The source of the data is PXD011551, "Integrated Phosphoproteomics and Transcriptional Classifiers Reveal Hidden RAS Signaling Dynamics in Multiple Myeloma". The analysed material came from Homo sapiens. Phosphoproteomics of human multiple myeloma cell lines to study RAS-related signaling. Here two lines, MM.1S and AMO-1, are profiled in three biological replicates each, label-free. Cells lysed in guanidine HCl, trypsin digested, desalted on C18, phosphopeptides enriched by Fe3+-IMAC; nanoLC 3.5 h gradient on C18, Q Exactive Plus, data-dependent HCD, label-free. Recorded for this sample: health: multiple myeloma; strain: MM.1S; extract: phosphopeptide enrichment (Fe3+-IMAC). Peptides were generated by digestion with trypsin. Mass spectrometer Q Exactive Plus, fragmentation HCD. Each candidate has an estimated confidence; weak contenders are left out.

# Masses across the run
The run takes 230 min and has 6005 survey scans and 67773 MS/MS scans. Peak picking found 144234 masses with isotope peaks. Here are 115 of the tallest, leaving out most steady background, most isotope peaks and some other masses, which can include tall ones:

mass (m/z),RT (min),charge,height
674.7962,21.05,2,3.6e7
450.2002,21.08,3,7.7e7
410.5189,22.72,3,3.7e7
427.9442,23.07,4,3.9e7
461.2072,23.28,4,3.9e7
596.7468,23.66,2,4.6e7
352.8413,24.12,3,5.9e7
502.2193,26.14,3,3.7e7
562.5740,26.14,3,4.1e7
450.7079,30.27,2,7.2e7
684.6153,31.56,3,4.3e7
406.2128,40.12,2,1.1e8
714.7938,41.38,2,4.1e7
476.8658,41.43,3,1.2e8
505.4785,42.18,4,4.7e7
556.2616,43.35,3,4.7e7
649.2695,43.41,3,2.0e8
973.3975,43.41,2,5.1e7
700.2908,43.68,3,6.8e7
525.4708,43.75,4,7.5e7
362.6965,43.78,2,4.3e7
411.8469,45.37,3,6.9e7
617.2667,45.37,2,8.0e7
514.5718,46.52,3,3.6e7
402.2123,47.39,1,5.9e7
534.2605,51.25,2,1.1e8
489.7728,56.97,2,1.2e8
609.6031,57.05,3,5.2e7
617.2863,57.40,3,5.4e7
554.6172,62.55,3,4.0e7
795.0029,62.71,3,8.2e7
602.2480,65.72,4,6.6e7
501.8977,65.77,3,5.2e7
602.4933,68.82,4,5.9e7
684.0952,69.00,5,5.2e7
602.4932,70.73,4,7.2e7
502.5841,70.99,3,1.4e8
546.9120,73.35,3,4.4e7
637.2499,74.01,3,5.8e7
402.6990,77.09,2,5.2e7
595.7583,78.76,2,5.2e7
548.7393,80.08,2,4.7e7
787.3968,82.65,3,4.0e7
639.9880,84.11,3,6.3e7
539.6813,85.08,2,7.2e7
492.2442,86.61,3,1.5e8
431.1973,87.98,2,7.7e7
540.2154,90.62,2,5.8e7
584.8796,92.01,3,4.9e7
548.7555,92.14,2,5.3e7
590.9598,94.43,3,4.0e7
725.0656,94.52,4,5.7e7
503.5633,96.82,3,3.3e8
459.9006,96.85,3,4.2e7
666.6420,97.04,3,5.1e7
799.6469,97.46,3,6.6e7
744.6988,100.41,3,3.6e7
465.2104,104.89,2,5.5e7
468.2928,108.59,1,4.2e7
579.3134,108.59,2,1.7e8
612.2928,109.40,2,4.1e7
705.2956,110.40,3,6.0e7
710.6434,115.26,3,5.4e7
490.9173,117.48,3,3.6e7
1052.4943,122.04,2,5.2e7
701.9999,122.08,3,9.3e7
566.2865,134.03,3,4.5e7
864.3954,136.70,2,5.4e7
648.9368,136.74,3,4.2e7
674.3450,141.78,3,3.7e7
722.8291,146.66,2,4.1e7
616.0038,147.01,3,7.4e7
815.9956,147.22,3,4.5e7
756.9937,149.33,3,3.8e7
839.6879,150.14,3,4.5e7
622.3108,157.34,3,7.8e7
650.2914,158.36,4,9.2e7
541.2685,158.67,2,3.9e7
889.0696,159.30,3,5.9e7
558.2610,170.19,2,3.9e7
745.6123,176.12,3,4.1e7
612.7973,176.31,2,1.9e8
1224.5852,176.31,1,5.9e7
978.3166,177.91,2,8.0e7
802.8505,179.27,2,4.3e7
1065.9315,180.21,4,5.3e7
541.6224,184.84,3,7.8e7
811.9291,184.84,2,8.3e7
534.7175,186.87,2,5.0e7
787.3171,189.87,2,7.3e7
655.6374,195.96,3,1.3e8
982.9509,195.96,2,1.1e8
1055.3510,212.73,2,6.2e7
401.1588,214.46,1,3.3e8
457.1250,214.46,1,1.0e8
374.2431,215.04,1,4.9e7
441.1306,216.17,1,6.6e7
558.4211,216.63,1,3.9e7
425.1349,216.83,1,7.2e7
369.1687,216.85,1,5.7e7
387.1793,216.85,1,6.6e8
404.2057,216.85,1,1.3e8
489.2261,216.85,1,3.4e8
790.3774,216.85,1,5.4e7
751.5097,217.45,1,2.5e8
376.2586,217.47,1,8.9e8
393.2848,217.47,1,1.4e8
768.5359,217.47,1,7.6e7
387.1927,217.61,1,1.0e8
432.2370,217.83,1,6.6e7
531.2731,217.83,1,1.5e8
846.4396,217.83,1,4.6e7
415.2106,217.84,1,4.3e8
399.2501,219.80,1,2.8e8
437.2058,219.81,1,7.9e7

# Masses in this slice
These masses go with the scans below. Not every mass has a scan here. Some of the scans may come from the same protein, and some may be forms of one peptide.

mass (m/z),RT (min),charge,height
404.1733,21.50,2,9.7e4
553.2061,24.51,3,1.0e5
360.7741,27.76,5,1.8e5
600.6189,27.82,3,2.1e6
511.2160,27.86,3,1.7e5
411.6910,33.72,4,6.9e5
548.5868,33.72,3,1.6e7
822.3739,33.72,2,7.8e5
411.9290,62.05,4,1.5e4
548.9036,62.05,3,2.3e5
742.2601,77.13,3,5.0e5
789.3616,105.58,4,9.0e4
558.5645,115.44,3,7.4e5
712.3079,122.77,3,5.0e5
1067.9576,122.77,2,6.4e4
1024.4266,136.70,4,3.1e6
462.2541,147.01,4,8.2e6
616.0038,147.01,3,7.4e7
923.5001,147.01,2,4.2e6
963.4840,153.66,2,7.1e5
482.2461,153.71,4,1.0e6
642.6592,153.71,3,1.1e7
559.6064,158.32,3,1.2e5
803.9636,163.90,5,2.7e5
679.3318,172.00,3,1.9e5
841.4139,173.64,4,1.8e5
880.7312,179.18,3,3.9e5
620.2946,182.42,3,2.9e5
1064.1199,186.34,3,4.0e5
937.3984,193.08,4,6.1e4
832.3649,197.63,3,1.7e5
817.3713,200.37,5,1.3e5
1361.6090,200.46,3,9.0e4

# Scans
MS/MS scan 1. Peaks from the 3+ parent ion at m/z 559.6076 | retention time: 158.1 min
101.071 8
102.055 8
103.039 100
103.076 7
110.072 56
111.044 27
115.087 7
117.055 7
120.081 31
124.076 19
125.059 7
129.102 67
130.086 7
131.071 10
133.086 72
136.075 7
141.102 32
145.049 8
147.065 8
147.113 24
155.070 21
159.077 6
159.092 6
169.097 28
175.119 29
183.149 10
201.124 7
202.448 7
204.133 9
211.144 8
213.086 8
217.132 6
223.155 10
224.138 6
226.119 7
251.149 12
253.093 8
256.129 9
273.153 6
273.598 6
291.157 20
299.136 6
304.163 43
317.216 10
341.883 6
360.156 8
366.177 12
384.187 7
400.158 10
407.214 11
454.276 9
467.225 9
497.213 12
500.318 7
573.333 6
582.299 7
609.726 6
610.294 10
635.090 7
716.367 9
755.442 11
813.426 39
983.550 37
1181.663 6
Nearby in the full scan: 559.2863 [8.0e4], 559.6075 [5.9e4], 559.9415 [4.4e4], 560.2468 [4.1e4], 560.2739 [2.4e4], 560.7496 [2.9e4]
Assignments: 147.113 [y1 +K], 204.133 [y2 +G], 317.216 [y3 +L], 454.276 [y4 +H], 716.367 [y6 +FD], 813.426 [y7 +P], 407.214 [y7^2+], 211.144 [b2 +IP], 129.102 [y1-H2O], 130.086 [y1-NH3], 183.149 [a2], 360.156 [int(PFD)], 366.177 [int(DHL)], 400.158 [int(FDH)], 497.213 [int(PFDH)], 610.294 [int(PFDHL)], 101.071 [imm. Q], 110.072 [imm. H], 120.081 [imm. F]
Proposed peptide: IPAS(+79.97)QTSVPFDHLGK
Estimated confidence: 40%
Close rivals: IPASQT(+79.97)SVPFDHLGK - 30%; IPASQTS(+79.97)VPFDHLGK - 25%
The fragments leave the site open.

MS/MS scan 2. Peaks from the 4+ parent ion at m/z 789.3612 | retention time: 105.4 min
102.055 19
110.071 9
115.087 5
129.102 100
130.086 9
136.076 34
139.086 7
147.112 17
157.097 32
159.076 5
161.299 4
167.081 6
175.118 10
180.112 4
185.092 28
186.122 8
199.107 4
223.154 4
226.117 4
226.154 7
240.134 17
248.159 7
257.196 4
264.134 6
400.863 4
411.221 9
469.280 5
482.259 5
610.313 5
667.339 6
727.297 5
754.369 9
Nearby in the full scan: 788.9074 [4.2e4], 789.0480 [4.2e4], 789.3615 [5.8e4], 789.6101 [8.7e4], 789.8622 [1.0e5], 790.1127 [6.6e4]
Assignments: 147.112 [y1 +K], 248.159 [y2 +T], 411.221 [y3 +Y], 482.259 [y4 +A], 610.313 [y6 +GA], 667.339 [y7 +G], 754.369 [y8 +S], 185.092 [b2 +SP], 469.280 [b5 +VGK], 129.102 [y1-H2O], 130.086 [y1-NH3], 167.081 [b2-H2O], 157.097 [a2], 159.076 [int(TG)], 186.122 [int(GK)], 102.055 [imm. E], 136.076 [imm. Y]
Proposed peptide: SPVGKS(+79.97)PPSTGSTYGSSQKEESAASGGAAYTK
Estimated confidence: 35%
Close rivals: SPVGKSPPSTGSTYGSSQKEES(+79.97)AASGGAAYTK - 10%; SPVGKSPPSTGSTYGSS(+79.97)QKEESAASGGAAYTK - 10%; SPVGKSPPSTGSTYGS(+79.97)SQKEESAASGGAAYTK - 5%
The fragments leave the site open.

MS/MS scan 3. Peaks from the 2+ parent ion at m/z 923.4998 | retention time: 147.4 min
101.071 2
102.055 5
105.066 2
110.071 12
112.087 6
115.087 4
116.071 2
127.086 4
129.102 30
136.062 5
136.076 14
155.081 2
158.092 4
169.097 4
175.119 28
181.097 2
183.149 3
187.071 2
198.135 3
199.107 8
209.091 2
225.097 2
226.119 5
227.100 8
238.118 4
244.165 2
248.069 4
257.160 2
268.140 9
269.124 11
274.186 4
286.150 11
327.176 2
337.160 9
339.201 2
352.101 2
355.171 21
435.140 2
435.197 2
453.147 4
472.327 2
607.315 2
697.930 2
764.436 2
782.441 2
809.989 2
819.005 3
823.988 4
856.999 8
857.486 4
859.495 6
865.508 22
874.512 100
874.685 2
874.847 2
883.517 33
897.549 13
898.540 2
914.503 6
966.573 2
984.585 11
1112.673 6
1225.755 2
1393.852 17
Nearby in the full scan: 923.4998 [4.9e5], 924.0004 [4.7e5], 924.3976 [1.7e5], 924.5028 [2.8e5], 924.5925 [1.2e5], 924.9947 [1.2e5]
Assignments: 175.119 [y1 +R], 274.186 [y2 +V], 472.327 [y4 +VV], 897.549 [y8], 984.585 [y9 +S], 1112.673 [y10 +K], 1225.755 [y11 +L], 1393.852 [y13 +PA], 286.150 [b2 +ER], 453.147 [b3 +S(+79.97)], 158.092 [y1-NH3], 257.160 [y2-NH3], 966.573 [y9-H2O], 809.989 [y15-H3PO4^2+], 268.140 [b2-H2O], 269.124 [b2-NH3], 355.171 [b3-H3PO4], 435.140 [b3-H2O], 764.436 [b7-H3PO4], 102.055 [a1], 874.512 [precursor-H3PO4^2+], 914.503 [precursor-H2O^2+], 169.097 [int(PA)], 339.201 [int(PLQ)], 101.071 [imm. Q], 112.087 [imm. R-NH3]
Proposed peptide: ERS(+79.97)PALKSPLQSVVVR
Estimated confidence: 99%

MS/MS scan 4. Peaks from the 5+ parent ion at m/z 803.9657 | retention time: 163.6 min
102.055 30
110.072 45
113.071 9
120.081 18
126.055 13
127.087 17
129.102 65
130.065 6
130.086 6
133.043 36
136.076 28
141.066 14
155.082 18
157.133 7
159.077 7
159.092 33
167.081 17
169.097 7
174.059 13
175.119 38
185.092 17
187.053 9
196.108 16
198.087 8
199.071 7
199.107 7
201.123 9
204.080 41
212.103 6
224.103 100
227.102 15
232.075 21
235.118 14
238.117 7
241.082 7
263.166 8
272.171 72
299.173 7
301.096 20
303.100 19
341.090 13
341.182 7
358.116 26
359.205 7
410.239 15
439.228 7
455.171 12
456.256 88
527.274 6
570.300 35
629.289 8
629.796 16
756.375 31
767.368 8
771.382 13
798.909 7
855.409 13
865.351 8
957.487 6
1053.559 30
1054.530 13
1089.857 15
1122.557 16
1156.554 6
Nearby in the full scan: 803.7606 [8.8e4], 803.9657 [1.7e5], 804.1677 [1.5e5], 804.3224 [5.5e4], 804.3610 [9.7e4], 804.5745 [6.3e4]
Assignments: 175.119 [y1 +R], 359.205 [y3 +PS], 456.256 [y4 +P], 570.300 [y5 +N], 756.375 [y6 +W], 1053.559 [y9 +PSL], 527.274 [y9^2+], 1089.857 [y30^3+], 232.075 [b2 +C(+57.02)A], 439.228 [y4-NH3], 301.096 [b3-H3PO4], 358.116 [b4-H3PO4], 455.171 [b5-H3PO4], 629.289 [b13-H3PO4^2+], 133.043 [a1], 204.080 [a2], 127.087 [int(GP-CO)], 155.082 [int(GP)], 167.081 [int(SP-H2O)], 185.092 [int(SP)], 199.107 [int(EP-CO)], 201.123 [int(SL)], 212.103 [int(PN)], 227.102 [int(EP)], 235.118 [int(PH)], 102.055 [imm. E], 110.072 [imm. H], 159.092 [imm. W], 629.796 [b13-H3PO4^2+ isotope]
Proposed peptide: C(+57.02)AS(+79.97)GPPPNSPRPGPPPSTSS(+79.97)PHLTAHSEPSLWNPPSR isolated at M+2
Estimated confidence: 25%
Close rivals: C(+57.02)AS(+79.97)GPPPNSPRPGPPPSTSSPHLTAHS(+79.97)EPSLWNPPSR isolated at M+2 - 10%; C(+57.02)ASGPPPNS(+79.97)PRPGPPPSTSS(+79.97)PHLTAHSEPSLWNPPSR isolated at M+2 - 10%; C(+57.02)AS(+79.97)GPPPNS(+79.97)PRPGPPPSTSSPHLTAHSEPSLWNPPSR isolated at M+2 - 5%
The fragments leave the site open.

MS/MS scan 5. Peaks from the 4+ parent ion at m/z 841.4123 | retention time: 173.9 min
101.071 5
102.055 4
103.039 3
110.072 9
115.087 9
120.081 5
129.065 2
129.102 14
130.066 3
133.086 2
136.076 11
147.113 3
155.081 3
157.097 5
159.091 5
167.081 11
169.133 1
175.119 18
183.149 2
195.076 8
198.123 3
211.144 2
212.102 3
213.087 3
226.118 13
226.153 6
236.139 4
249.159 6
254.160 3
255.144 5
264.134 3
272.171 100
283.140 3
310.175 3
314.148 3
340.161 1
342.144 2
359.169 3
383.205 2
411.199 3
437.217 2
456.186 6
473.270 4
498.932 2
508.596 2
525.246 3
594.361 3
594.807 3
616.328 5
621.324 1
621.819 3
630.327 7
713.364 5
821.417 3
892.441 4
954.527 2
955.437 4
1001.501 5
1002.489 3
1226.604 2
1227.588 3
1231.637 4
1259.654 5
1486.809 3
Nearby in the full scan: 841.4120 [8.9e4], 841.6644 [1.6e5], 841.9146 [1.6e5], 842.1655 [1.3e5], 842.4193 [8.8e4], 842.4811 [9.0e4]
Assignments: 175.119 [y1 +R], 272.171 [y2 +P], 1001.501 [y9], 1226.604 [y11 +PQ], 157.097 [b2 +VG], 473.270 [b9^2+], 254.160 [y2-H2O], 255.144 [y2-NH3], 129.102 [a2], 198.123 [int(PQ-CO)], 212.102 [int(NP)], 213.087 [int(DP)], 226.118 [int(PQ)], 283.140 [int(PQG)], 314.148 [int(QGQ)], 340.161 [int(PQN)], 359.169 [int(PFN)], 411.199 [int(PQGQ)], 437.217 [int(PPQN)], 101.071 [imm. Q], 120.081 [imm. F]
Proposed peptide: VGVPPQNPRPSLNSAPS(+79.97)PFNPQGQSQITDPR
Estimated confidence: 40%
Close rivals: VGVPPQNPRPSLNS(+79.97)APSPFNPQGQSQITDPR - 15%; VGVPPQNPRPS(+79.97)LNSAPSPFNPQGQSQITDPR - 5%
The fragments leave the site open.

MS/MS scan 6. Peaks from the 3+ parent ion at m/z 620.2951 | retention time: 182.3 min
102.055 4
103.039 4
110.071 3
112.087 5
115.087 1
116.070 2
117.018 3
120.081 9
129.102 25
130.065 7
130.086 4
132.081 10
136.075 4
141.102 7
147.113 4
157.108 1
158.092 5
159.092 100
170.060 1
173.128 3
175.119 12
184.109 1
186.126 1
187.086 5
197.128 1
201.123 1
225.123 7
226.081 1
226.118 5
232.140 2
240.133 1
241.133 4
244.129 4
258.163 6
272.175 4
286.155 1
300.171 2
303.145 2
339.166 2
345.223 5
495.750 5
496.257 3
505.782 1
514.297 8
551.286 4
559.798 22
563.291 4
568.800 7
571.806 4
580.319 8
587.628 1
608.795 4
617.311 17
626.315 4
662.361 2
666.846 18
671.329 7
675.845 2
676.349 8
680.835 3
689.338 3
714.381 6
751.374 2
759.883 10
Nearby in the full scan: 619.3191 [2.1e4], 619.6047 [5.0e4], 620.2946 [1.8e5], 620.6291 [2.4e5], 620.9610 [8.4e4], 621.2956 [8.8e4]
Assignments: 175.119 [y1 +R], 232.140 [y2 +G], 345.223 [y3 +L], 608.795 [y9^2+], 157.108 [y1-H2O], 158.092 [y1-NH3], 671.329 [y6-H3PO4], 495.750 [y8-H3PO4^2+], 559.798 [y9-H3PO4^2+], 617.311 [y10-H3PO4^2+], 666.846 [y11-H3PO4^2+], 759.883 [y12-H3PO4^2+], 225.123 [b2-H2O], 102.055 [a1], 587.628 [precursor-H3PO4^3+], 244.129 [int(DK)], 272.175 [int(LW-CO)], 286.155 [int(WV)], 300.171 [int(LW)], 563.291 [int(DKYR)], 112.087 [imm. R-NH3], 136.075 [imm. Y], 159.092 [imm. W]
Proposed peptide: (+42.01)-SLWVDKYRPC(+57.02)S(+79.97)LGR
Estimated confidence: 99%

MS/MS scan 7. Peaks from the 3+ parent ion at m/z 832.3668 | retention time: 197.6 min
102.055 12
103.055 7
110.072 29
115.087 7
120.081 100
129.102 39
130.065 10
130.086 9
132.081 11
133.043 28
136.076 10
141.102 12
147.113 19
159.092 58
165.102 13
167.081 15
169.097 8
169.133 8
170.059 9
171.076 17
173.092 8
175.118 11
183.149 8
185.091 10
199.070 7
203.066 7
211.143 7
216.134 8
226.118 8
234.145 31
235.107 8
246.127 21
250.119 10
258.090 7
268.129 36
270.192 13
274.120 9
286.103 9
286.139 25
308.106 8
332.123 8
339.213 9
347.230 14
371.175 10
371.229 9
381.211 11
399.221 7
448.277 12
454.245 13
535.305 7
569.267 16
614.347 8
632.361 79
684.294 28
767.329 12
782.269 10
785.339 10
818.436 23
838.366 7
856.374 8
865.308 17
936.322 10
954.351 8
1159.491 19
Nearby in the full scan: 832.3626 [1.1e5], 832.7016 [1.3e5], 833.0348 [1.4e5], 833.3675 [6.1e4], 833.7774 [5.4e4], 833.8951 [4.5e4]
Assignments: 147.113 [y1 +K], 234.145 [y2 +S], 347.230 [y3 +L], 448.277 [y4 +T], 535.305 [y5 +S], 632.361 [y6 +P], 818.436 [y7 +W], 270.192 [b2 +RI], 782.269 [b6], 954.351 [b8 +TA], 129.102 [y1-H2O], 130.086 [y1-NH3], 216.134 [y2-H2O], 614.347 [y6-H2O], 339.213 [b3-H3PO4], 454.245 [b4-H3PO4], 569.267 [b5-H3PO4], 684.294 [b6-H3PO4], 785.339 [b7-H3PO4], 865.308 [b7-H2O], 856.374 [b8-H3PO4], 1159.491 [b11-H3PO4], 167.081 [int(PS-H2O)], 173.092 [int(TA)], 185.091 [int(PS)], 203.066 [int(SD)], 246.127 [int(C(+57.02)L-CO)], 268.129 [int(PST-H2O)], 274.120 [int(C(+57.02)L)], 286.139 [int(PST)], 308.106 [int(FC(+57.02))], 399.221 [int(PSTL)], 120.081 [imm. F], 133.043 [imm. C(cam)], 159.092 [imm. W]
Proposed peptide: RIS(+79.97)DDDTATSDFC(+57.02)LWPSTLSK
Estimated confidence: 99%

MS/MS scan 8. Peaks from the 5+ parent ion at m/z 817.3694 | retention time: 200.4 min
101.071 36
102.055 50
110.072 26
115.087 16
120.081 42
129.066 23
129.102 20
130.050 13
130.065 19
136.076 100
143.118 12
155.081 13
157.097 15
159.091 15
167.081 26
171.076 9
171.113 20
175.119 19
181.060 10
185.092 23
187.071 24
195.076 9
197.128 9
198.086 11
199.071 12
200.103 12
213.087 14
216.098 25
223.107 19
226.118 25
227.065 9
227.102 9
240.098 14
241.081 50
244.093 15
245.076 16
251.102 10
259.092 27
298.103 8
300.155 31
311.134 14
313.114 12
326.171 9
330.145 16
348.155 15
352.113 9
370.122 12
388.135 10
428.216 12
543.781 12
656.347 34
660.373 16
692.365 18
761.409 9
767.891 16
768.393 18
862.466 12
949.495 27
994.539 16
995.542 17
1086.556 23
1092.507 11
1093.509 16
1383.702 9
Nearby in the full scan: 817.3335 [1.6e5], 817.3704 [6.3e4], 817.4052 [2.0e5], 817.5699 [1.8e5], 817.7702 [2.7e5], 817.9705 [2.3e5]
Assignments: 175.119 [y1 +R], 660.373 [y6], 761.409 [y7 +T], 862.466 [y8 +T], 949.495 [y9 +S], 1086.556 [y10 +H], 543.781 [y10^2+], 692.365 [y13^2+ +PSI], 200.103 [b2 +QA], 311.134 [b3-NH3], 101.071 [a1], 300.155 [int(TTP)], 330.145 [int(SYP-H2O)], 348.155 [int(SYP)], 110.072 [imm. H], 136.076 [imm. Y], 159.091 [imm. W]
Proposed peptide: QAQSS(+79.97)PPWSYDQSYPSYLSQMTSPSIHSTTPLSSTR
Estimated confidence: 15%
Close rivals: QAQSSPPWSYDQSYPSY(+79.97)LSQMTSPSIHSTTPLSSTR - 10%; QAQSSPPWSYDQSY(+79.97)PSYLSQMTSPSIHSTTPLSSTR - 10%; QAQSSPPWSY(+79.97)DQSYPSYLSQMTSPSIHSTTPLSSTR - 5%
The fragments leave the site open.

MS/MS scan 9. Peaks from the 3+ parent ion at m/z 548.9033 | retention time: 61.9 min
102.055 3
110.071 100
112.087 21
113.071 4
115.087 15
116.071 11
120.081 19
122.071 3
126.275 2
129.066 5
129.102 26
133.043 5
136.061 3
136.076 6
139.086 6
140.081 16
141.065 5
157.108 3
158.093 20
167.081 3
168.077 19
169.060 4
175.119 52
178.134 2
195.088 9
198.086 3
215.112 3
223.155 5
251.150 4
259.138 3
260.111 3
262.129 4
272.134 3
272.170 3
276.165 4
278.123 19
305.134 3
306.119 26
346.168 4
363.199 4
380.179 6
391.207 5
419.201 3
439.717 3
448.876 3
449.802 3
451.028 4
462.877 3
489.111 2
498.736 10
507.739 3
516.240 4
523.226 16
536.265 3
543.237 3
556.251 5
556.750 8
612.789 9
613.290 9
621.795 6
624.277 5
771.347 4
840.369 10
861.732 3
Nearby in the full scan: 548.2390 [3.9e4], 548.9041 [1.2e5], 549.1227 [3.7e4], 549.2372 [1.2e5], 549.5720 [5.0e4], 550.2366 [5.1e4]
Assignments: 175.119 [y1 +R], 276.165 [y2 +T], 363.199 [y3 +S], 523.226 [y4 +C(+57.02)], 624.277 [y5 +T], 771.347 [y6 +F], 157.108 [y1-H2O], 259.138 [y2-NH3], 346.168 [y3-NH3], 840.369 [y7-H3PO4], 498.736 [y8-H3PO4^2+], 556.251 [y9-H3PO4^2+], 612.789 [y10-H3PO4^2+], 168.077 [b2-H2O], 169.060 [b2-NH3], 305.134 [b3-H2O], 306.119 [b3-NH3], 419.201 [b4-NH3], 158.093 [a2], 516.240 [precursor-H3PO4^3+], 195.088 [int(GH)], 223.155 [int(HL-CO)], 251.150 [int(HL)], 272.134 [int(DR)], 110.071 [imm. H], 112.087 [imm. R-NH3], 120.081 [imm. F], 133.043 [imm. C(cam)], 613.290 [y10-H3PO4^2+ isotope]
Proposed peptide: QGHLDRS(+79.97)FTC(+57.02)STR
Estimated confidence: 99%

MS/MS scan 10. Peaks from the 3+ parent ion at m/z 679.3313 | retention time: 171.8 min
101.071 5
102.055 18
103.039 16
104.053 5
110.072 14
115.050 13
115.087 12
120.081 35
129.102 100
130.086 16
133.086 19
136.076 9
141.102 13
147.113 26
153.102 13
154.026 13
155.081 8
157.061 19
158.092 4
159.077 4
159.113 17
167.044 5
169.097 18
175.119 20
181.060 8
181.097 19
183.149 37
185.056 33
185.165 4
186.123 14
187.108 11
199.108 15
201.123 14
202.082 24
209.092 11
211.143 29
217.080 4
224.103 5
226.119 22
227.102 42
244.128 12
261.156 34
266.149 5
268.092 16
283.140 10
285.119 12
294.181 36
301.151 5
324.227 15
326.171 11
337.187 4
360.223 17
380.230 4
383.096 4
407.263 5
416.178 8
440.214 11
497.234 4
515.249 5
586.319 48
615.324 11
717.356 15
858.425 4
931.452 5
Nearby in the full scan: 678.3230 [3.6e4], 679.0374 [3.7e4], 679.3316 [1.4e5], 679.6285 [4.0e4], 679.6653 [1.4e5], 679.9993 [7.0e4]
Assignments: 147.113 [y1 +K], 261.156 [y2 +N], 360.223 [y3 +V], 586.319 [y5 +PE], 717.356 [y6 +M], 931.452 [y8 +DV], 202.082 [b2 +SN], 383.096 [b3 +T(+79.97)], 129.102 [y1-H2O], 130.086 [y1-NH3], 244.128 [y2-NH3], 185.056 [b2-NH3], 285.119 [b3-H3PO4], 301.151 [int(DGK)], 324.227 [int(PIL)], 326.171 [int(PEV)], 416.178 [int(DGKD)], 440.214 [int(PEVN)], 102.055 [imm. E], 104.053 [imm. M]
Proposed peptide: SNT(+79.97)PILVDGKDVMPEVNK
Estimated confidence: 90%

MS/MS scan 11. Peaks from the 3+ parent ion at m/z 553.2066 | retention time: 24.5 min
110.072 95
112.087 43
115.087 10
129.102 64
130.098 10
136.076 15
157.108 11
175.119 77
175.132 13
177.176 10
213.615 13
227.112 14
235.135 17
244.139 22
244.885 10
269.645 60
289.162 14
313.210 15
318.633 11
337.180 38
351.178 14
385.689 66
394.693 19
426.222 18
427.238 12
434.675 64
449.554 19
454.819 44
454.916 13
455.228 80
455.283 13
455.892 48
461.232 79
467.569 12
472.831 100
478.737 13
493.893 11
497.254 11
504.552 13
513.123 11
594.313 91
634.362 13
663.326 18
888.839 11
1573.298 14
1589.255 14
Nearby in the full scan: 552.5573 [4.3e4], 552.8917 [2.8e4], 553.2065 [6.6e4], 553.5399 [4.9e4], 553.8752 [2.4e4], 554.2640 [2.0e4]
Assignments: 175.119 [y1 +R], 289.162 [y2 +N], 426.222 [y3 +H], 213.615 [y3^2+], 497.254 [y4 +A], 594.313 [y5 +P], 244.139 [b2 +SR], 157.108 [y1-H2O], 227.112 [b2-NH3], 235.135 [b4-H3PO4^2+], 318.633 [b5-H3PO4^2+], 110.072 [imm. H], 112.087 [imm. R-NH3], 136.076 [imm. Y]
Proposed peptide: SRS(+79.97)RS(+79.97)YS(+79.97)PAHNR
Estimated confidence: 75%
Close rivals: SRS(+79.97)RSY(+79.97)S(+79.97)PAHNR - 10%; S(+79.97)RSRS(+79.97)YS(+79.97)PAHNR - 5%
The fragments leave the site open.

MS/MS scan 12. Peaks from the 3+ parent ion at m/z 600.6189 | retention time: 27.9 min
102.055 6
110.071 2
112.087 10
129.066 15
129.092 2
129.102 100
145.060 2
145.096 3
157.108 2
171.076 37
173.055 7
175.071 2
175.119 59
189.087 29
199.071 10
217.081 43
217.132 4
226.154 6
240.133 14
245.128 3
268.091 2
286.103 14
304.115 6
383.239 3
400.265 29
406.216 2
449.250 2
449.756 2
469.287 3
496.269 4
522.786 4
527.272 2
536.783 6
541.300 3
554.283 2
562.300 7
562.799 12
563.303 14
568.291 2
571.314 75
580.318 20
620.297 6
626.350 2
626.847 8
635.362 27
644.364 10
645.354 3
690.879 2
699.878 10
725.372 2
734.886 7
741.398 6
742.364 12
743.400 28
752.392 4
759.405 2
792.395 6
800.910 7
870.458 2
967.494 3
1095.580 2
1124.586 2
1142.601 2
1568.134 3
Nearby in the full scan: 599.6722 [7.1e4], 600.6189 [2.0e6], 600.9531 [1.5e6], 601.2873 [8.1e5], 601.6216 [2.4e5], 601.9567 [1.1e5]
Assignments: 175.119 [y1 +R], 400.265 [y3 +PK], 620.297 [y10^2+], 792.395 [y13^2+ +SEK], 217.081 [b2 +TD], 304.115 [b3 +S], 157.108 [y1-H2O], 383.239 [y3-NH3], 469.287 [y4-H3PO4], 741.398 [y7-H3PO4], 449.250 [y8-H3PO4^2+], 522.786 [y9-H3PO4^2+], 571.314 [y10-H3PO4^2+], 635.362 [y11-H3PO4^2+], 699.878 [y12-H3PO4^2+], 743.400 [y13-H3PO4^2+], 800.910 [y14-H3PO4^2+], 199.071 [b2-H2O], 286.103 [b3-H2O], 189.087 [a2], 145.060 [int(GS)], 217.132 [int(PF-CO)], 226.154 [int(KP)], 245.128 [int(PF)], 102.055 [imm. E], 112.087 [imm. R-NH3], 449.756 [y8-H3PO4^2+ isotope]
Proposed peptide: TDSEKPFRGSQS(+79.97)PKR
Estimated confidence: 95%
Close rivals: TDSEKPFRGS(+79.97)QSPKR - 5%
The fragments leave the site open.

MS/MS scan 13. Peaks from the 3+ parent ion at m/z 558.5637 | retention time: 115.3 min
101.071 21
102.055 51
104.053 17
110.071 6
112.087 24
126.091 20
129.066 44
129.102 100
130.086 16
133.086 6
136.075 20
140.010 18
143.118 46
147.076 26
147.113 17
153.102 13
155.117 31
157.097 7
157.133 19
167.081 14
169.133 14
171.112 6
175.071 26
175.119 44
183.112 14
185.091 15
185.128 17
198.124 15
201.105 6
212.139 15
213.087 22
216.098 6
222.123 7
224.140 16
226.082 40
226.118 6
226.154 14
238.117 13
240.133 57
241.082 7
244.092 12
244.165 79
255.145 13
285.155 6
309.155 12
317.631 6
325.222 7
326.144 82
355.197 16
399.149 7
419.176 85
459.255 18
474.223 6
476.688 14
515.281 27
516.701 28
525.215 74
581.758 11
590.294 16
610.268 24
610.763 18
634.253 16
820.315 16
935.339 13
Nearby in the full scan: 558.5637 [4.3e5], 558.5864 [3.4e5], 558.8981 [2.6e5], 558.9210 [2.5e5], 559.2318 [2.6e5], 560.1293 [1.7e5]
Assignments: 175.119 [y1 +R], 326.144 [y4^2+ +C(+57.02)C(+57.02)R], 419.176 [y6^2+ +AD], 476.688 [y7^2+ +D], 525.215 [y8^2+ +P], 581.758 [y9^2+ +I], 610.268 [y10^2+ +G], 175.071 [b2 +SS], 474.223 [y3-NH3], 634.253 [y4-NH3], 317.631 [y4-NH3^2+], 820.315 [y6-NH3], 935.339 [y7-NH3], 516.701 [y8-NH3^2+], 244.092 [b3-H3PO4], 147.076 [a2], 399.149 [int(PDAD)], 112.087 [imm. R-NH3]
Proposed peptide: SSS(+79.97)LGIPDADC(+57.02)C(+57.02)RR
Estimated confidence: 80%
Close rivals: S(+79.97)SSLGIPDADC(+57.02)C(+57.02)RR - 10%; SS(+79.97)SLGIPDADC(+57.02)C(+57.02)RR - 5%
The fragments leave the site open.

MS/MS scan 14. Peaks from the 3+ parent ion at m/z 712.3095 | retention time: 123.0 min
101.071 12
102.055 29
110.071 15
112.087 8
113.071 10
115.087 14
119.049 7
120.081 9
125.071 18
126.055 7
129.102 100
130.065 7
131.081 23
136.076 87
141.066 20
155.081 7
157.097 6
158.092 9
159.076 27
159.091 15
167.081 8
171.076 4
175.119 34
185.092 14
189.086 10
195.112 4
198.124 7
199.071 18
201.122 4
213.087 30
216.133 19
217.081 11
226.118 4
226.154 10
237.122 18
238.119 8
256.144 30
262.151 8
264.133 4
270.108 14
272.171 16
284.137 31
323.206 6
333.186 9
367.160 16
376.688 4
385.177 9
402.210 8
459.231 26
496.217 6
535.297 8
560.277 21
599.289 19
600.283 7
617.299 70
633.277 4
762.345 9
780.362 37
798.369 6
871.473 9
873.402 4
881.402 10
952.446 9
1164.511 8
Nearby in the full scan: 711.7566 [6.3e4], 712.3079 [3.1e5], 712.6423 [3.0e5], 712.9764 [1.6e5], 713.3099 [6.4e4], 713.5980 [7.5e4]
Assignments: 175.119 [y1 +R], 262.151 [y2 +S], 333.186 [y3 +A], 159.076 [b2 +AS], 873.402 [b8], 158.092 [y1-NH3], 402.210 [y4-H3PO4], 459.231 [y5-H3PO4], 560.277 [y6-H3PO4], 617.299 [y7-H3PO4], 780.362 [y8-H3PO4], 881.402 [y9-H3PO4], 141.066 [b2-H2O], 270.108 [b3-H2O], 952.446 [b9-H2O], 131.081 [a2], 185.092 [int(PD-CO)], 189.086 [int(SE-CO)], 198.124 [int(SK-H2O)], 199.071 [int(SE-H2O)], 213.087 [int(PD)], 216.133 [int(SK)], 217.081 [int(SE)], 226.154 [int(KP)], 256.144 [int(PW-CO)], 284.137 [int(PW)], 496.217 [int(PWPD)], 102.055 [imm. E], 112.087 [imm. R-NH3], 136.076 [imm. Y], 159.091 [imm. W]
Proposed peptide: ASESSKPWPDATYGTGS(+79.97)ASR
Estimated confidence: 98%

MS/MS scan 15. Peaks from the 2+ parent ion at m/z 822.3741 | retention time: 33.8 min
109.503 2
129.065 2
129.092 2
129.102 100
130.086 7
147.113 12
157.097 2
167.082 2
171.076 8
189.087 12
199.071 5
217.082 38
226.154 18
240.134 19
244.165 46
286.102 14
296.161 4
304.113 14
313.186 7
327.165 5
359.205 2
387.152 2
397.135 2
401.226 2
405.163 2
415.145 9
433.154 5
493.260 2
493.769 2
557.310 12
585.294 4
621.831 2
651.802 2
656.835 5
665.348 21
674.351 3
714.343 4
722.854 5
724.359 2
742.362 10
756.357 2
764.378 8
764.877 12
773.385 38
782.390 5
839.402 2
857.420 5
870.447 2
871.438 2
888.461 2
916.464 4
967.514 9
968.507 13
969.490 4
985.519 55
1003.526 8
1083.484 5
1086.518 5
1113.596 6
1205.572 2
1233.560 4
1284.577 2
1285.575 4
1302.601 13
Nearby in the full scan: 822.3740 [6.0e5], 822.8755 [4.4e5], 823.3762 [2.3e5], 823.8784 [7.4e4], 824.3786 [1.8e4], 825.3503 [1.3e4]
Relative to scan 12, this peptide measures about 156.10 Da lighter. Recurring here: scan 12's b2 and b3. Shifted by that mass, divided by the ion's charge: that scan's y3 to 244.165 (y2 here), y13^2+ to 714.343 (y12^2+ here).
Assignments: 147.113 [y1 +K], 244.165 [y2 +P], 714.343 [y12^2+], 217.082 [b2 +TD], 304.113 [b3 +S], 433.154 [b4 +E], 129.102 [y1-H2O], 130.086 [y1-NH3], 226.154 [y2-H2O], 313.186 [y3-H3PO4], 585.294 [y6-H3PO4], 888.461 [y8-H3PO4], 985.519 [y9-H3PO4], 493.260 [y9-H3PO4^2+], 557.310 [y10-H3PO4^2+], 621.831 [y11-H3PO4^2+], 665.348 [y12-H3PO4^2+], 722.854 [y13-H3PO4^2+], 199.071 [b2-H2O], 286.102 [b3-H2O], 415.145 [b4-H2O], 1302.601 [b12-H3PO4], 651.802 [b12-H3PO4^2+], 189.087 [a2], 405.163 [a4], 773.385 [precursor-H3PO4^2+], 401.226 [int(PFR)]
Proposed peptide: TDSEKPFRGSQS(+79.97)PK
Estimated confidence: 95%

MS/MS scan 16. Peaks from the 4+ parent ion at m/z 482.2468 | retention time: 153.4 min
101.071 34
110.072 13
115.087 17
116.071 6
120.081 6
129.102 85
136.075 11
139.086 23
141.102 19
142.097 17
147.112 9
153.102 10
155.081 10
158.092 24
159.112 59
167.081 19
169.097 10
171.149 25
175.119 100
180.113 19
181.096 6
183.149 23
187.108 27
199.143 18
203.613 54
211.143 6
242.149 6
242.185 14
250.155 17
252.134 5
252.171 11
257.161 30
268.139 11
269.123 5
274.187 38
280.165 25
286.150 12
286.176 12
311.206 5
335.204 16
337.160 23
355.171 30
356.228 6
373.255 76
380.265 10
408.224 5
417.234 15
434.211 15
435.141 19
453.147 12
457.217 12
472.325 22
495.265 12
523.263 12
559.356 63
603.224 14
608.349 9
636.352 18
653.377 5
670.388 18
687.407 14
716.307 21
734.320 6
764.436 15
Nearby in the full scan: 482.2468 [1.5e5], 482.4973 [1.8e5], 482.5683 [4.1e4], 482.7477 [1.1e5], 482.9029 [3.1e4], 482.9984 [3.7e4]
Against scan 3, the neutral mass is about 79.97 Da heavier. Recurring here: scan 3's b2, b3, y1, y2 and y4.
Assignments: 175.119 [y1 +R], 274.187 [y2 +V], 373.255 [y3 +V], 472.325 [y4 +V], 559.356 [y5 +S], 687.407 [y6 +Q], 653.377 [y11^2+], 286.150 [b2 +ER], 453.147 [b3 +S(+79.97)], 734.320 [b6 +PAL], 158.092 [y1-NH3], 257.161 [y2-NH3], 356.228 [y3-NH3], 670.388 [y6-NH3], 335.204 [y6-H2O^2+], 268.139 [b2-H2O], 269.123 [b2-NH3], 355.171 [b3-H3PO4], 435.141 [b3-H2O], 523.263 [b5-H3PO4], 603.224 [b5-H2O], 636.352 [b6-H3PO4], 716.307 [b6-H2O], 764.436 [b7-H3PO4], 141.102 [int(PA-CO)], 159.112 [int(SV-CO)], 169.097 [int(PA)], 171.149 [int(VV-CO)], 183.149 [int(PL-CO)], 187.108 [int(SV)], 199.143 [int(VV)], 211.143 [int(PL)], 242.149 [int(LQ)], 242.185 [int(LK)], 286.176 [int(SVV)], 101.071 [imm. Q]
Proposed peptide: ERS(+79.97)PALKS(+79.97)PLQSVVVR
Estimated confidence: 99%

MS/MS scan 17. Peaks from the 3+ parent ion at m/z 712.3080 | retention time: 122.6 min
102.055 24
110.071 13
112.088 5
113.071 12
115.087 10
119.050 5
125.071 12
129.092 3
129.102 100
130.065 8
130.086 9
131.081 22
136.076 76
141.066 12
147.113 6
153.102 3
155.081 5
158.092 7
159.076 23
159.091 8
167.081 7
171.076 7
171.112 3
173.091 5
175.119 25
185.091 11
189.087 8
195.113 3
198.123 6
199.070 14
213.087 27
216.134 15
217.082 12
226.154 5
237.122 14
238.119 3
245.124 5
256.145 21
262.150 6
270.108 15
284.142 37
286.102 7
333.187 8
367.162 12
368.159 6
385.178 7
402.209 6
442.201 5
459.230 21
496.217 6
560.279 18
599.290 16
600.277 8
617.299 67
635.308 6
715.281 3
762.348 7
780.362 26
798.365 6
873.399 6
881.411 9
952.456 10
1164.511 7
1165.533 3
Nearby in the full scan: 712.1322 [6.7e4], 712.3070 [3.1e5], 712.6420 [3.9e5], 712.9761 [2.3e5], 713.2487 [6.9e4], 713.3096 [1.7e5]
The same precursor as scan 14 and at about the same time. The peaks in common include scan 14's b2, b8, y1, y2 and y3.
Assignments: 175.119 [y1 +R], 262.150 [y2 +S], 333.187 [y3 +A], 715.281 [y7], 159.076 [b2 +AS], 873.399 [b8], 158.092 [y1-NH3], 245.124 [y2-NH3], 402.209 [y4-H3PO4], 459.230 [y5-H3PO4], 560.279 [y6-H3PO4], 617.299 [y7-H3PO4], 780.362 [y8-H3PO4], 881.411 [y9-H3PO4], 141.066 [b2-H2O], 270.108 [b3-H2O], 952.456 [b9-H2O], 131.081 [a2], 155.081 [int(AT-H2O)], 173.091 [int(AT)], 185.091 [int(PD-CO)], 189.087 [int(SE-CO)], 198.123 [int(SK-H2O)], 199.070 [int(SE-H2O)], 213.087 [int(PD)], 216.134 [int(SK)], 217.082 [int(SE)], 226.154 [int(KP)], 496.217 [int(PWPD)], 102.055 [imm. E], 112.088 [imm. R-NH3], 136.076 [imm. Y], 159.091 [imm. W]
Proposed peptide: ASESSKPWPDATYGTGS(+79.97)ASR
Estimated confidence: 98%

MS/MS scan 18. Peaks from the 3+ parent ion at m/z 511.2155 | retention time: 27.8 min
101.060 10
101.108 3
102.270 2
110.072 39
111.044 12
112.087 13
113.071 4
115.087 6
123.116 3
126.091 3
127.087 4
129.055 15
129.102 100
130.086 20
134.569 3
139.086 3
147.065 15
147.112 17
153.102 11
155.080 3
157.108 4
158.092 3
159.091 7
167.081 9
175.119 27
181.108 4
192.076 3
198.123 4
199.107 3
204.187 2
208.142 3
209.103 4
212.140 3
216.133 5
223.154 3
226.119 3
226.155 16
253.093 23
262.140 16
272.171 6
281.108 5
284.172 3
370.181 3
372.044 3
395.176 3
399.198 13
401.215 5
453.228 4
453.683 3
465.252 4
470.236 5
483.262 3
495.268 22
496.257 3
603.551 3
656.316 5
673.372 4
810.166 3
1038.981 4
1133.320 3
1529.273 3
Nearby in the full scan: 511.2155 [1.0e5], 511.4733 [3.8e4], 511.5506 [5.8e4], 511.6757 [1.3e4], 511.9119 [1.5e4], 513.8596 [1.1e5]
Assignments: 147.112 [y1 +K], 262.140 [y2 +D], 399.198 [y3 +H], 470.236 [y4 +A], 656.316 [y5 +W], 216.133 [b2 +KS], 129.102 [y1-H2O], 130.086 [y1-NH3], 198.123 [b2-H2O], 199.107 [b2-NH3], 101.108 [a1], 110.072 [imm. H], 159.091 [imm. W]
Proposed peptide: KSS(+79.97)TS(+79.97)PKWAHDK
Estimated confidence: 50%
Close rivals: KSST(+79.97)S(+79.97)PKWAHDK - 40%; KSS(+79.97)T(+79.97)SPKWAHDK - 5%
The fragments leave the site open.

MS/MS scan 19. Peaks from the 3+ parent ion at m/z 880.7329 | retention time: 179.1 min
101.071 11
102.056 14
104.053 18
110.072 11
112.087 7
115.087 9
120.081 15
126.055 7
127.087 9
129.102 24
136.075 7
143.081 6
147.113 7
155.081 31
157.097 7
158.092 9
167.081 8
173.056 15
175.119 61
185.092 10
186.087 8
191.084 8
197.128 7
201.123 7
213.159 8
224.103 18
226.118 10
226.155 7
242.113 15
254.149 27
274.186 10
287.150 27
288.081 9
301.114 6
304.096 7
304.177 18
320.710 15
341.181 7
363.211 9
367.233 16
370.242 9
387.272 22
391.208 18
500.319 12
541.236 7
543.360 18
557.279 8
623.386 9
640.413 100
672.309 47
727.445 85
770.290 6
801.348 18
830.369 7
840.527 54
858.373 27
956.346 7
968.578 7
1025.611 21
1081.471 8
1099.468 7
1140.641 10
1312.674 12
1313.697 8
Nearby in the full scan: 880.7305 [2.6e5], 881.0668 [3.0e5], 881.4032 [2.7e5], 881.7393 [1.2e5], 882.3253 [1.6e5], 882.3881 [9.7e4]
Assignments: 175.119 [y1 +R], 274.186 [y2 +V], 387.272 [y3 +L], 543.360 [y5 +GV], 640.413 [y6 +P], 320.710 [y6^2+], 727.445 [y7 +S], 840.527 [y8 +L], 968.578 [y9 +Q], 1025.611 [y10 +G], 1140.641 [y11 +D], 1312.674 [y13 +GD], 304.177 [b2 +FR], 391.208 [b3 +S], 770.290 [b6 +PS(+79.97)D], 956.346 [b8 +EG], 158.092 [y1-NH3], 370.242 [y3-NH3], 623.386 [y6-NH3], 287.150 [b2-NH3], 557.279 [b5-H3PO4], 672.309 [b6-H3PO4], 801.348 [b7-H3PO4], 858.373 [b8-H3PO4], 1099.468 [b11-H3PO4], 363.211 [a3], 127.087 [int(GP-CO)], 129.102 [int(GV-CO)], 155.081 [int(GP)], 157.097 [int(GV)], 167.081 [int(SP-H2O)], 173.056 [int(GD)], 185.092 [int(SP)], 186.087 [int(GQ)], 201.123 [int(LS)], 213.159 [int(VL)], 224.103 [int(PGS-H2O)], 242.113 [int(PGS)], 254.149 [int(PGV)], 288.081 [int(GDD)], 301.114 [int(DGQ)], 304.096 [int(MGD)], 341.181 [int(SPGV)], 367.233 [int(PGVL)], 101.071 [imm. Q], 102.056 [imm. E], 104.053 [imm. M], 112.087 [imm. R-NH3], 120.081 [imm. F]
Proposed peptide: FRSPS(+79.97)DEGPGSMGDDGQLSPGVLVR
Estimated confidence: 75%
Close rivals: FRS(+79.97)PSDEGPGSMGDDGQLSPGVLVR - 25%
The fragments leave the site open.

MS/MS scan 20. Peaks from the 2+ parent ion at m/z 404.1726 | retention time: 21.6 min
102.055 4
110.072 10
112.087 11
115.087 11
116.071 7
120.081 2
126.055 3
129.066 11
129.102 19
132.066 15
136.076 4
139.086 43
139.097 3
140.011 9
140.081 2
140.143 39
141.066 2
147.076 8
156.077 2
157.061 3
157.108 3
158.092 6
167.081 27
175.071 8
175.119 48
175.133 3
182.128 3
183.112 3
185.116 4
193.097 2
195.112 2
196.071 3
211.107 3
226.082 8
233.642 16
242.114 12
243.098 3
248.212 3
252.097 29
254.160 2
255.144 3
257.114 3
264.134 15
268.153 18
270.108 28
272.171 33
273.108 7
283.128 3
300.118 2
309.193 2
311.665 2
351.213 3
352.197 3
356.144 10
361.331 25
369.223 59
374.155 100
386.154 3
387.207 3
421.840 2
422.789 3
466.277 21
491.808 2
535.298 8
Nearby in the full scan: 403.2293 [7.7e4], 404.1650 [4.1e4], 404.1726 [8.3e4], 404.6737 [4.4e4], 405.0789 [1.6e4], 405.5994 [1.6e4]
Assignments: 175.119 [y1 +R], 272.171 [y2 +P], 369.223 [y3 +P], 466.277 [y4 +P], 233.642 [y4^2+], 175.071 [b2 +SS], 157.108 [y1-H2O], 158.092 [y1-NH3], 254.160 [y2-H2O], 255.144 [y2-NH3], 351.213 [y3-H2O], 352.197 [y3-NH3], 535.298 [y5-H3PO4], 268.153 [y5-H3PO4^2+], 311.665 [y6-H3PO4^2+], 157.061 [b2-H2O], 147.076 [a2], 112.087 [imm. R-NH3]
Proposed peptide: SSS(+79.97)PPPR
Estimated confidence: 99%

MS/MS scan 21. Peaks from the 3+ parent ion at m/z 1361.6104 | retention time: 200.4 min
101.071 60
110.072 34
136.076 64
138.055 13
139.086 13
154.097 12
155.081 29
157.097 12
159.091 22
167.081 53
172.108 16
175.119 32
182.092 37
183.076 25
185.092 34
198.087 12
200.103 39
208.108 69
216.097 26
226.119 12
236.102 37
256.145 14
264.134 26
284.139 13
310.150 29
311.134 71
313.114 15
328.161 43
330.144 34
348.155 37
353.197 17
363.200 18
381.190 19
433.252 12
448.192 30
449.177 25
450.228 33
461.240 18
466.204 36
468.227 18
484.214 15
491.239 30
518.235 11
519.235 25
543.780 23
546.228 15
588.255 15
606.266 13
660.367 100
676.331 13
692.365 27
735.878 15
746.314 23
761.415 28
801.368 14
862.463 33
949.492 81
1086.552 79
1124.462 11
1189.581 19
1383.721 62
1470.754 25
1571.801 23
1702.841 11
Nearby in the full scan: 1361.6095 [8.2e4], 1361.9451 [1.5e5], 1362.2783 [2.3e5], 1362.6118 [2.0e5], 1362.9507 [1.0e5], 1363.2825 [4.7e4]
Assignments: 175.119 [y1 +R], 363.200 [y3 +ST], 450.228 [y4 +S], 660.367 [y6 +PL], 761.415 [y7 +T], 862.463 [y8 +T], 949.492 [y9 +S], 1086.552 [y10 +H], 543.780 [y10^2+], 1383.721 [y13 +PSI], 692.365 [y13^2+], 1470.754 [y14 +S], 735.878 [y14^2+], 1571.801 [y15 +T], 1702.841 [y16 +M], 1189.581 [y22^2+], 200.103 [b2 +QA], 328.161 [b3 +Q], 182.092 [b2-H2O], 183.076 [b2-NH3], 310.150 [b3-H2O], 311.134 [b3-NH3], 484.214 [b5-H3PO4], 101.071 [a1], 172.108 [a2], 157.097 [int(PS-CO)], 167.081 [int(PS-H2O)], 185.092 [int(PS)], 198.087 [int(QS-H2O)], 216.097 [int(QS)], 256.145 [int(PW-CO)], 284.139 [int(PW)], 330.144 [int(SYP-H2O)], 348.155 [int(SYP)], 381.190 [int(PPW)], 461.240 [int(PSYL)], 468.227 [int(PPWS)], 676.331 [int(PSYLSQ)], 746.314 [int(PPWSYD)], 110.072 [imm. H], 136.076 [imm. Y], 159.091 [imm. W]
Proposed peptide: QAQSS(+79.97)PPWSYDQSYPSYLSQMTSPSIHSTTPLSSTR
Estimated confidence: 50%
Close rivals: QAQSSPPWSYDQS(+79.97)YPSYLSQMTSPSIHSTTPLSSTR - 15%; QAQSSPPWS(+79.97)YDQSYPSYLSQMTSPSIHSTTPLSSTR - 15%
The fragments leave the site open.

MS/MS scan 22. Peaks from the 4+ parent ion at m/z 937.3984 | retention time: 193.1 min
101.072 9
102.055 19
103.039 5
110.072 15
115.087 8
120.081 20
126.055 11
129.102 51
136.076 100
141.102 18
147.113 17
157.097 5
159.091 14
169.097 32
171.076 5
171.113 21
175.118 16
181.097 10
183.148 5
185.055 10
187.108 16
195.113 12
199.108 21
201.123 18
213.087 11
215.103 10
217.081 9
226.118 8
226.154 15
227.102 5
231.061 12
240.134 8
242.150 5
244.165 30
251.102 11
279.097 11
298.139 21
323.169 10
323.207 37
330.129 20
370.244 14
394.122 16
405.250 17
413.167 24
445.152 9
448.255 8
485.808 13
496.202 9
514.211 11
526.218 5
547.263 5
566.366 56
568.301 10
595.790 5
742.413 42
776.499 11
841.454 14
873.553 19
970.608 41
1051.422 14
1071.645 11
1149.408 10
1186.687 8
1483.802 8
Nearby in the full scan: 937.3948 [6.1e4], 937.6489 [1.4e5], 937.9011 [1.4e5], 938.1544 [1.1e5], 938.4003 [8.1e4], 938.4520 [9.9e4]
Assignments: 147.113 [y1 +K], 244.165 [y2 +P], 566.366 [y5 +PPK], 776.499 [y7 +PL], 873.553 [y8 +P], 970.608 [y9 +P], 485.808 [y9^2+], 1071.645 [y10 +T], 1186.687 [y11 +D], 1483.802 [y14 +PAE], 742.413 [y14^2+], 841.454 [y16^2+ +PT], 370.244 [b3 +KQL], 129.102 [y1-H2O], 226.154 [y2-H2O], 240.134 [b2-NH3], 120.081 [b2-H2O^2+], 568.301 [b5-H3PO4], 298.139 [int(PAE)], 323.207 [int(PPK)], 330.129 [int(DDV)], 394.122 [int(DDY)], 405.250 [int(PPPL)], 413.167 [int(PAED)], 445.152 [int(DDVD)], 514.211 [int(PAEDT)], 101.072 [imm. Q], 102.055 [imm. E], 136.076 [imm. Y]
Proposed peptide: KQLS(+79.97)ES(+79.97)S(+79.97)DDDYDDVDIPTPAEDTPPPLPPKPK
Estimated confidence: 35%
Close rivals: KQLS(+79.97)ES(+79.97)SDDDY(+79.97)DDVDIPTPAEDTPPPLPPKPK - 15%; KQLS(+79.97)ESS(+79.97)DDDY(+79.97)DDVDIPTPAEDTPPPLPPKPK - 15%; KQLSES(+79.97)S(+79.97)DDDY(+79.97)DDVDIPTPAEDTPPPLPPKPK - 10%
The fragments leave the site open.

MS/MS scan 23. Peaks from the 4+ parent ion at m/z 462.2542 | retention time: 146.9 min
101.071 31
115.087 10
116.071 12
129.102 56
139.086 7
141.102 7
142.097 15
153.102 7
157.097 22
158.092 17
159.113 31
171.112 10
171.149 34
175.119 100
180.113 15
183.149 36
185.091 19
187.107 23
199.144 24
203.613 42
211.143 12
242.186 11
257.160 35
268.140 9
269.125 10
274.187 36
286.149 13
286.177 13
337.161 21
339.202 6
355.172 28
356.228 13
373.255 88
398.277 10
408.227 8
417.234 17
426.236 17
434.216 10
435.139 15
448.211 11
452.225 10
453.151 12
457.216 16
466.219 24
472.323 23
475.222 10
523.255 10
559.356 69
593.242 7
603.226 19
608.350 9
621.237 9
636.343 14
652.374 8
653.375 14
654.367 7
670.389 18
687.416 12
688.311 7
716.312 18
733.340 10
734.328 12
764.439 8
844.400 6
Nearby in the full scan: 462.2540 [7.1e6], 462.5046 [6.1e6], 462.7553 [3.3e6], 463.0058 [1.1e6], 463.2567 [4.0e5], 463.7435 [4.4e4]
The same neutral mass as scan 3, at another charge and at about the same time. Shared peaks include that scan's b2, b3, y1, y2 and y4.
Assignments: 175.119 [y1 +R], 274.187 [y2 +V], 373.255 [y3 +V], 472.323 [y4 +V], 559.356 [y5 +S], 687.416 [y6 +Q], 286.149 [b2 +ER], 453.151 [b3 +S(+79.97)], 621.237 [b5 +PA], 734.328 [b6 +L], 475.222 [b8^2+ +KS], 158.092 [y1-NH3], 257.160 [y2-NH3], 356.228 [y3-NH3], 670.389 [y6-NH3], 268.140 [b2-H2O], 269.125 [b2-NH3], 355.172 [b3-H3PO4], 435.139 [b3-H2O], 452.225 [b4-H3PO4], 523.255 [b5-H3PO4], 603.226 [b5-H2O], 636.343 [b6-H3PO4], 716.312 [b6-H2O], 764.439 [b7-H3PO4], 844.400 [b7-H2O], 426.236 [b8-H3PO4^2+], 466.219 [b8-H2O^2+], 593.242 [a5], 157.097 [int(SP-CO)], 159.113 [int(SV-CO)], 171.149 [int(VV-CO)], 183.149 [int(PL-CO)], 185.091 [int(SP)], 187.107 [int(SV)], 199.144 [int(VV)], 211.143 [int(PL)], 242.186 [int(LK)], 286.177 [int(SVV)], 339.202 [int(PLQ)], 101.071 [imm. Q]
Proposed peptide: ERS(+79.97)PALKSPLQSVVVR
Estimated confidence: 99%

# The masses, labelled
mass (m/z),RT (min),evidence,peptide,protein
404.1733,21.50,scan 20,SSS(+79.97)PPPR,THRAP3
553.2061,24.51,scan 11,SRS(+79.97)RS(+79.97)YS(+79.97)PAHNR (site uncertain),THRAP3
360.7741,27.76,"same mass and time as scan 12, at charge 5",TDSEKPFRGSQS(+79.97)PKR (site uncertain),THRAP3
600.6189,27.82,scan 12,TDSEKPFRGSQS(+79.97)PKR (site uncertain),THRAP3
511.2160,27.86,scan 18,KSS(+79.97)TS(+79.97)PKWAHDK (site uncertain),THRAP3
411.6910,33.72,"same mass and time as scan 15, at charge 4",TDSEKPFRGSQS(+79.97)PK,THRAP3
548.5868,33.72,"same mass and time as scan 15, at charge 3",TDSEKPFRGSQS(+79.97)PK,THRAP3
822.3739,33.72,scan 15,TDSEKPFRGSQS(+79.97)PK,THRAP3
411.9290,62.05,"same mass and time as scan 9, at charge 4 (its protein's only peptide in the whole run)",QGHLDRS(+79.97)FTC(+57.02)STR,SENP1 (rests on one peptide)
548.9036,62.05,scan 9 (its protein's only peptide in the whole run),QGHLDRS(+79.97)FTC(+57.02)STR,SENP1 (rests on one peptide)
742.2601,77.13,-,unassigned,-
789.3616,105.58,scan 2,SPVGKS(+79.97)PPSTGSTYGSSQKEESAASGGAAYTK (only a guess),"THRAP3, if the peptide is right"
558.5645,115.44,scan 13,SSS(+79.97)LGIPDADC(+57.02)C(+57.02)RR (site uncertain),MAP4K1
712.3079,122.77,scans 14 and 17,ASESSKPWPDATYGTGS(+79.97)ASR,THRAP3
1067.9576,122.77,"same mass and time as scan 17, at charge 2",ASESSKPWPDATYGTGS(+79.97)ASR,THRAP3
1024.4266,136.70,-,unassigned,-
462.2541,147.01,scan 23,ERS(+79.97)PALKSPLQSVVVR,THRAP3
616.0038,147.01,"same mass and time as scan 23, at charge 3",ERS(+79.97)PALKSPLQSVVVR,THRAP3
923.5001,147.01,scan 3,ERS(+79.97)PALKSPLQSVVVR,THRAP3
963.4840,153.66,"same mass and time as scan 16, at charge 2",ERS(+79.97)PALKS(+79.97)PLQSVVVR,THRAP3
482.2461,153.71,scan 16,ERS(+79.97)PALKS(+79.97)PLQSVVVR,THRAP3
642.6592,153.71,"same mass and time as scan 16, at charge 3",ERS(+79.97)PALKS(+79.97)PLQSVVVR,THRAP3
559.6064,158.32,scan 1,IPAS(+79.97)QTSVPFDHLGK (site uncertain),CSNK1E
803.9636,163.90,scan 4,C(+57.02)AS(+79.97)GPPPNSPRPGPPPSTSS(+79.97)PHLTAHSEPSLWNPPSR isolated at M+2 (only a guess),"MAP4K1, if the peptide is right"
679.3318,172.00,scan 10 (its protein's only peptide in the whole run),SNT(+79.97)PILVDGKDVMPEVNK,GPI (rests on one peptide)
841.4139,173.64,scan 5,VGVPPQNPRPSLNSAPS(+79.97)PFNPQGQSQITDPR (only a guess),"RUNX2, if the peptide is right"
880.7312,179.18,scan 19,FRSPS(+79.97)DEGPGSMGDDGQLSPGVLVR (site uncertain),MAP4K1
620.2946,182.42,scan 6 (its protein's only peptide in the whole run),(+42.01)-SLWVDKYRPC(+57.02)S(+79.97)LGR,RFC3 (rests on one peptide)
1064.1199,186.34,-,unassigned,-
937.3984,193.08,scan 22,KQLS(+79.97)ES(+79.97)S(+79.97)DDDYDDVDIPTPAEDTPPPLPPKPK (only a guess),"MAP4K1, if the peptide is right"
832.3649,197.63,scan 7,RIS(+79.97)DDDTATSDFC(+57.02)LWPSTLSK,RUNX2
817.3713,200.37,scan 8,QAQSS(+79.97)PPWSYDQSYPSYLSQMTSPSIHSTTPLSSTR (only a guess),"RUNX2, if the peptide is right"
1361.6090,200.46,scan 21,QAQSS(+79.97)PPWSYDQSYPSYLSQMTSPSIHSTTPLSSTR (uncertain),"RUNX2, if the peptide is right"

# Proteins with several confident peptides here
- Scans 3, 11, 12, 14, 15, 16, 17, 18, 20 and 23: 7 peptides of Thyroid hormone receptor-associated protein 3 (THRAP3, Q9Y2W1). These scans cover residues 49-60, 216-235, 246-261, 397-411, 533-539 and 915-926 of its 955 residues. Scan 2 may belong here too.
- Scans 13 and 19: 2 peptides of Mitogen-activated protein kinase kinase kinase kinase 1 (MAP4K1, Q92918). These scans cover residues 324-337 and 403-427 of its 833 residues. Scans 4 and 22 may belong here too.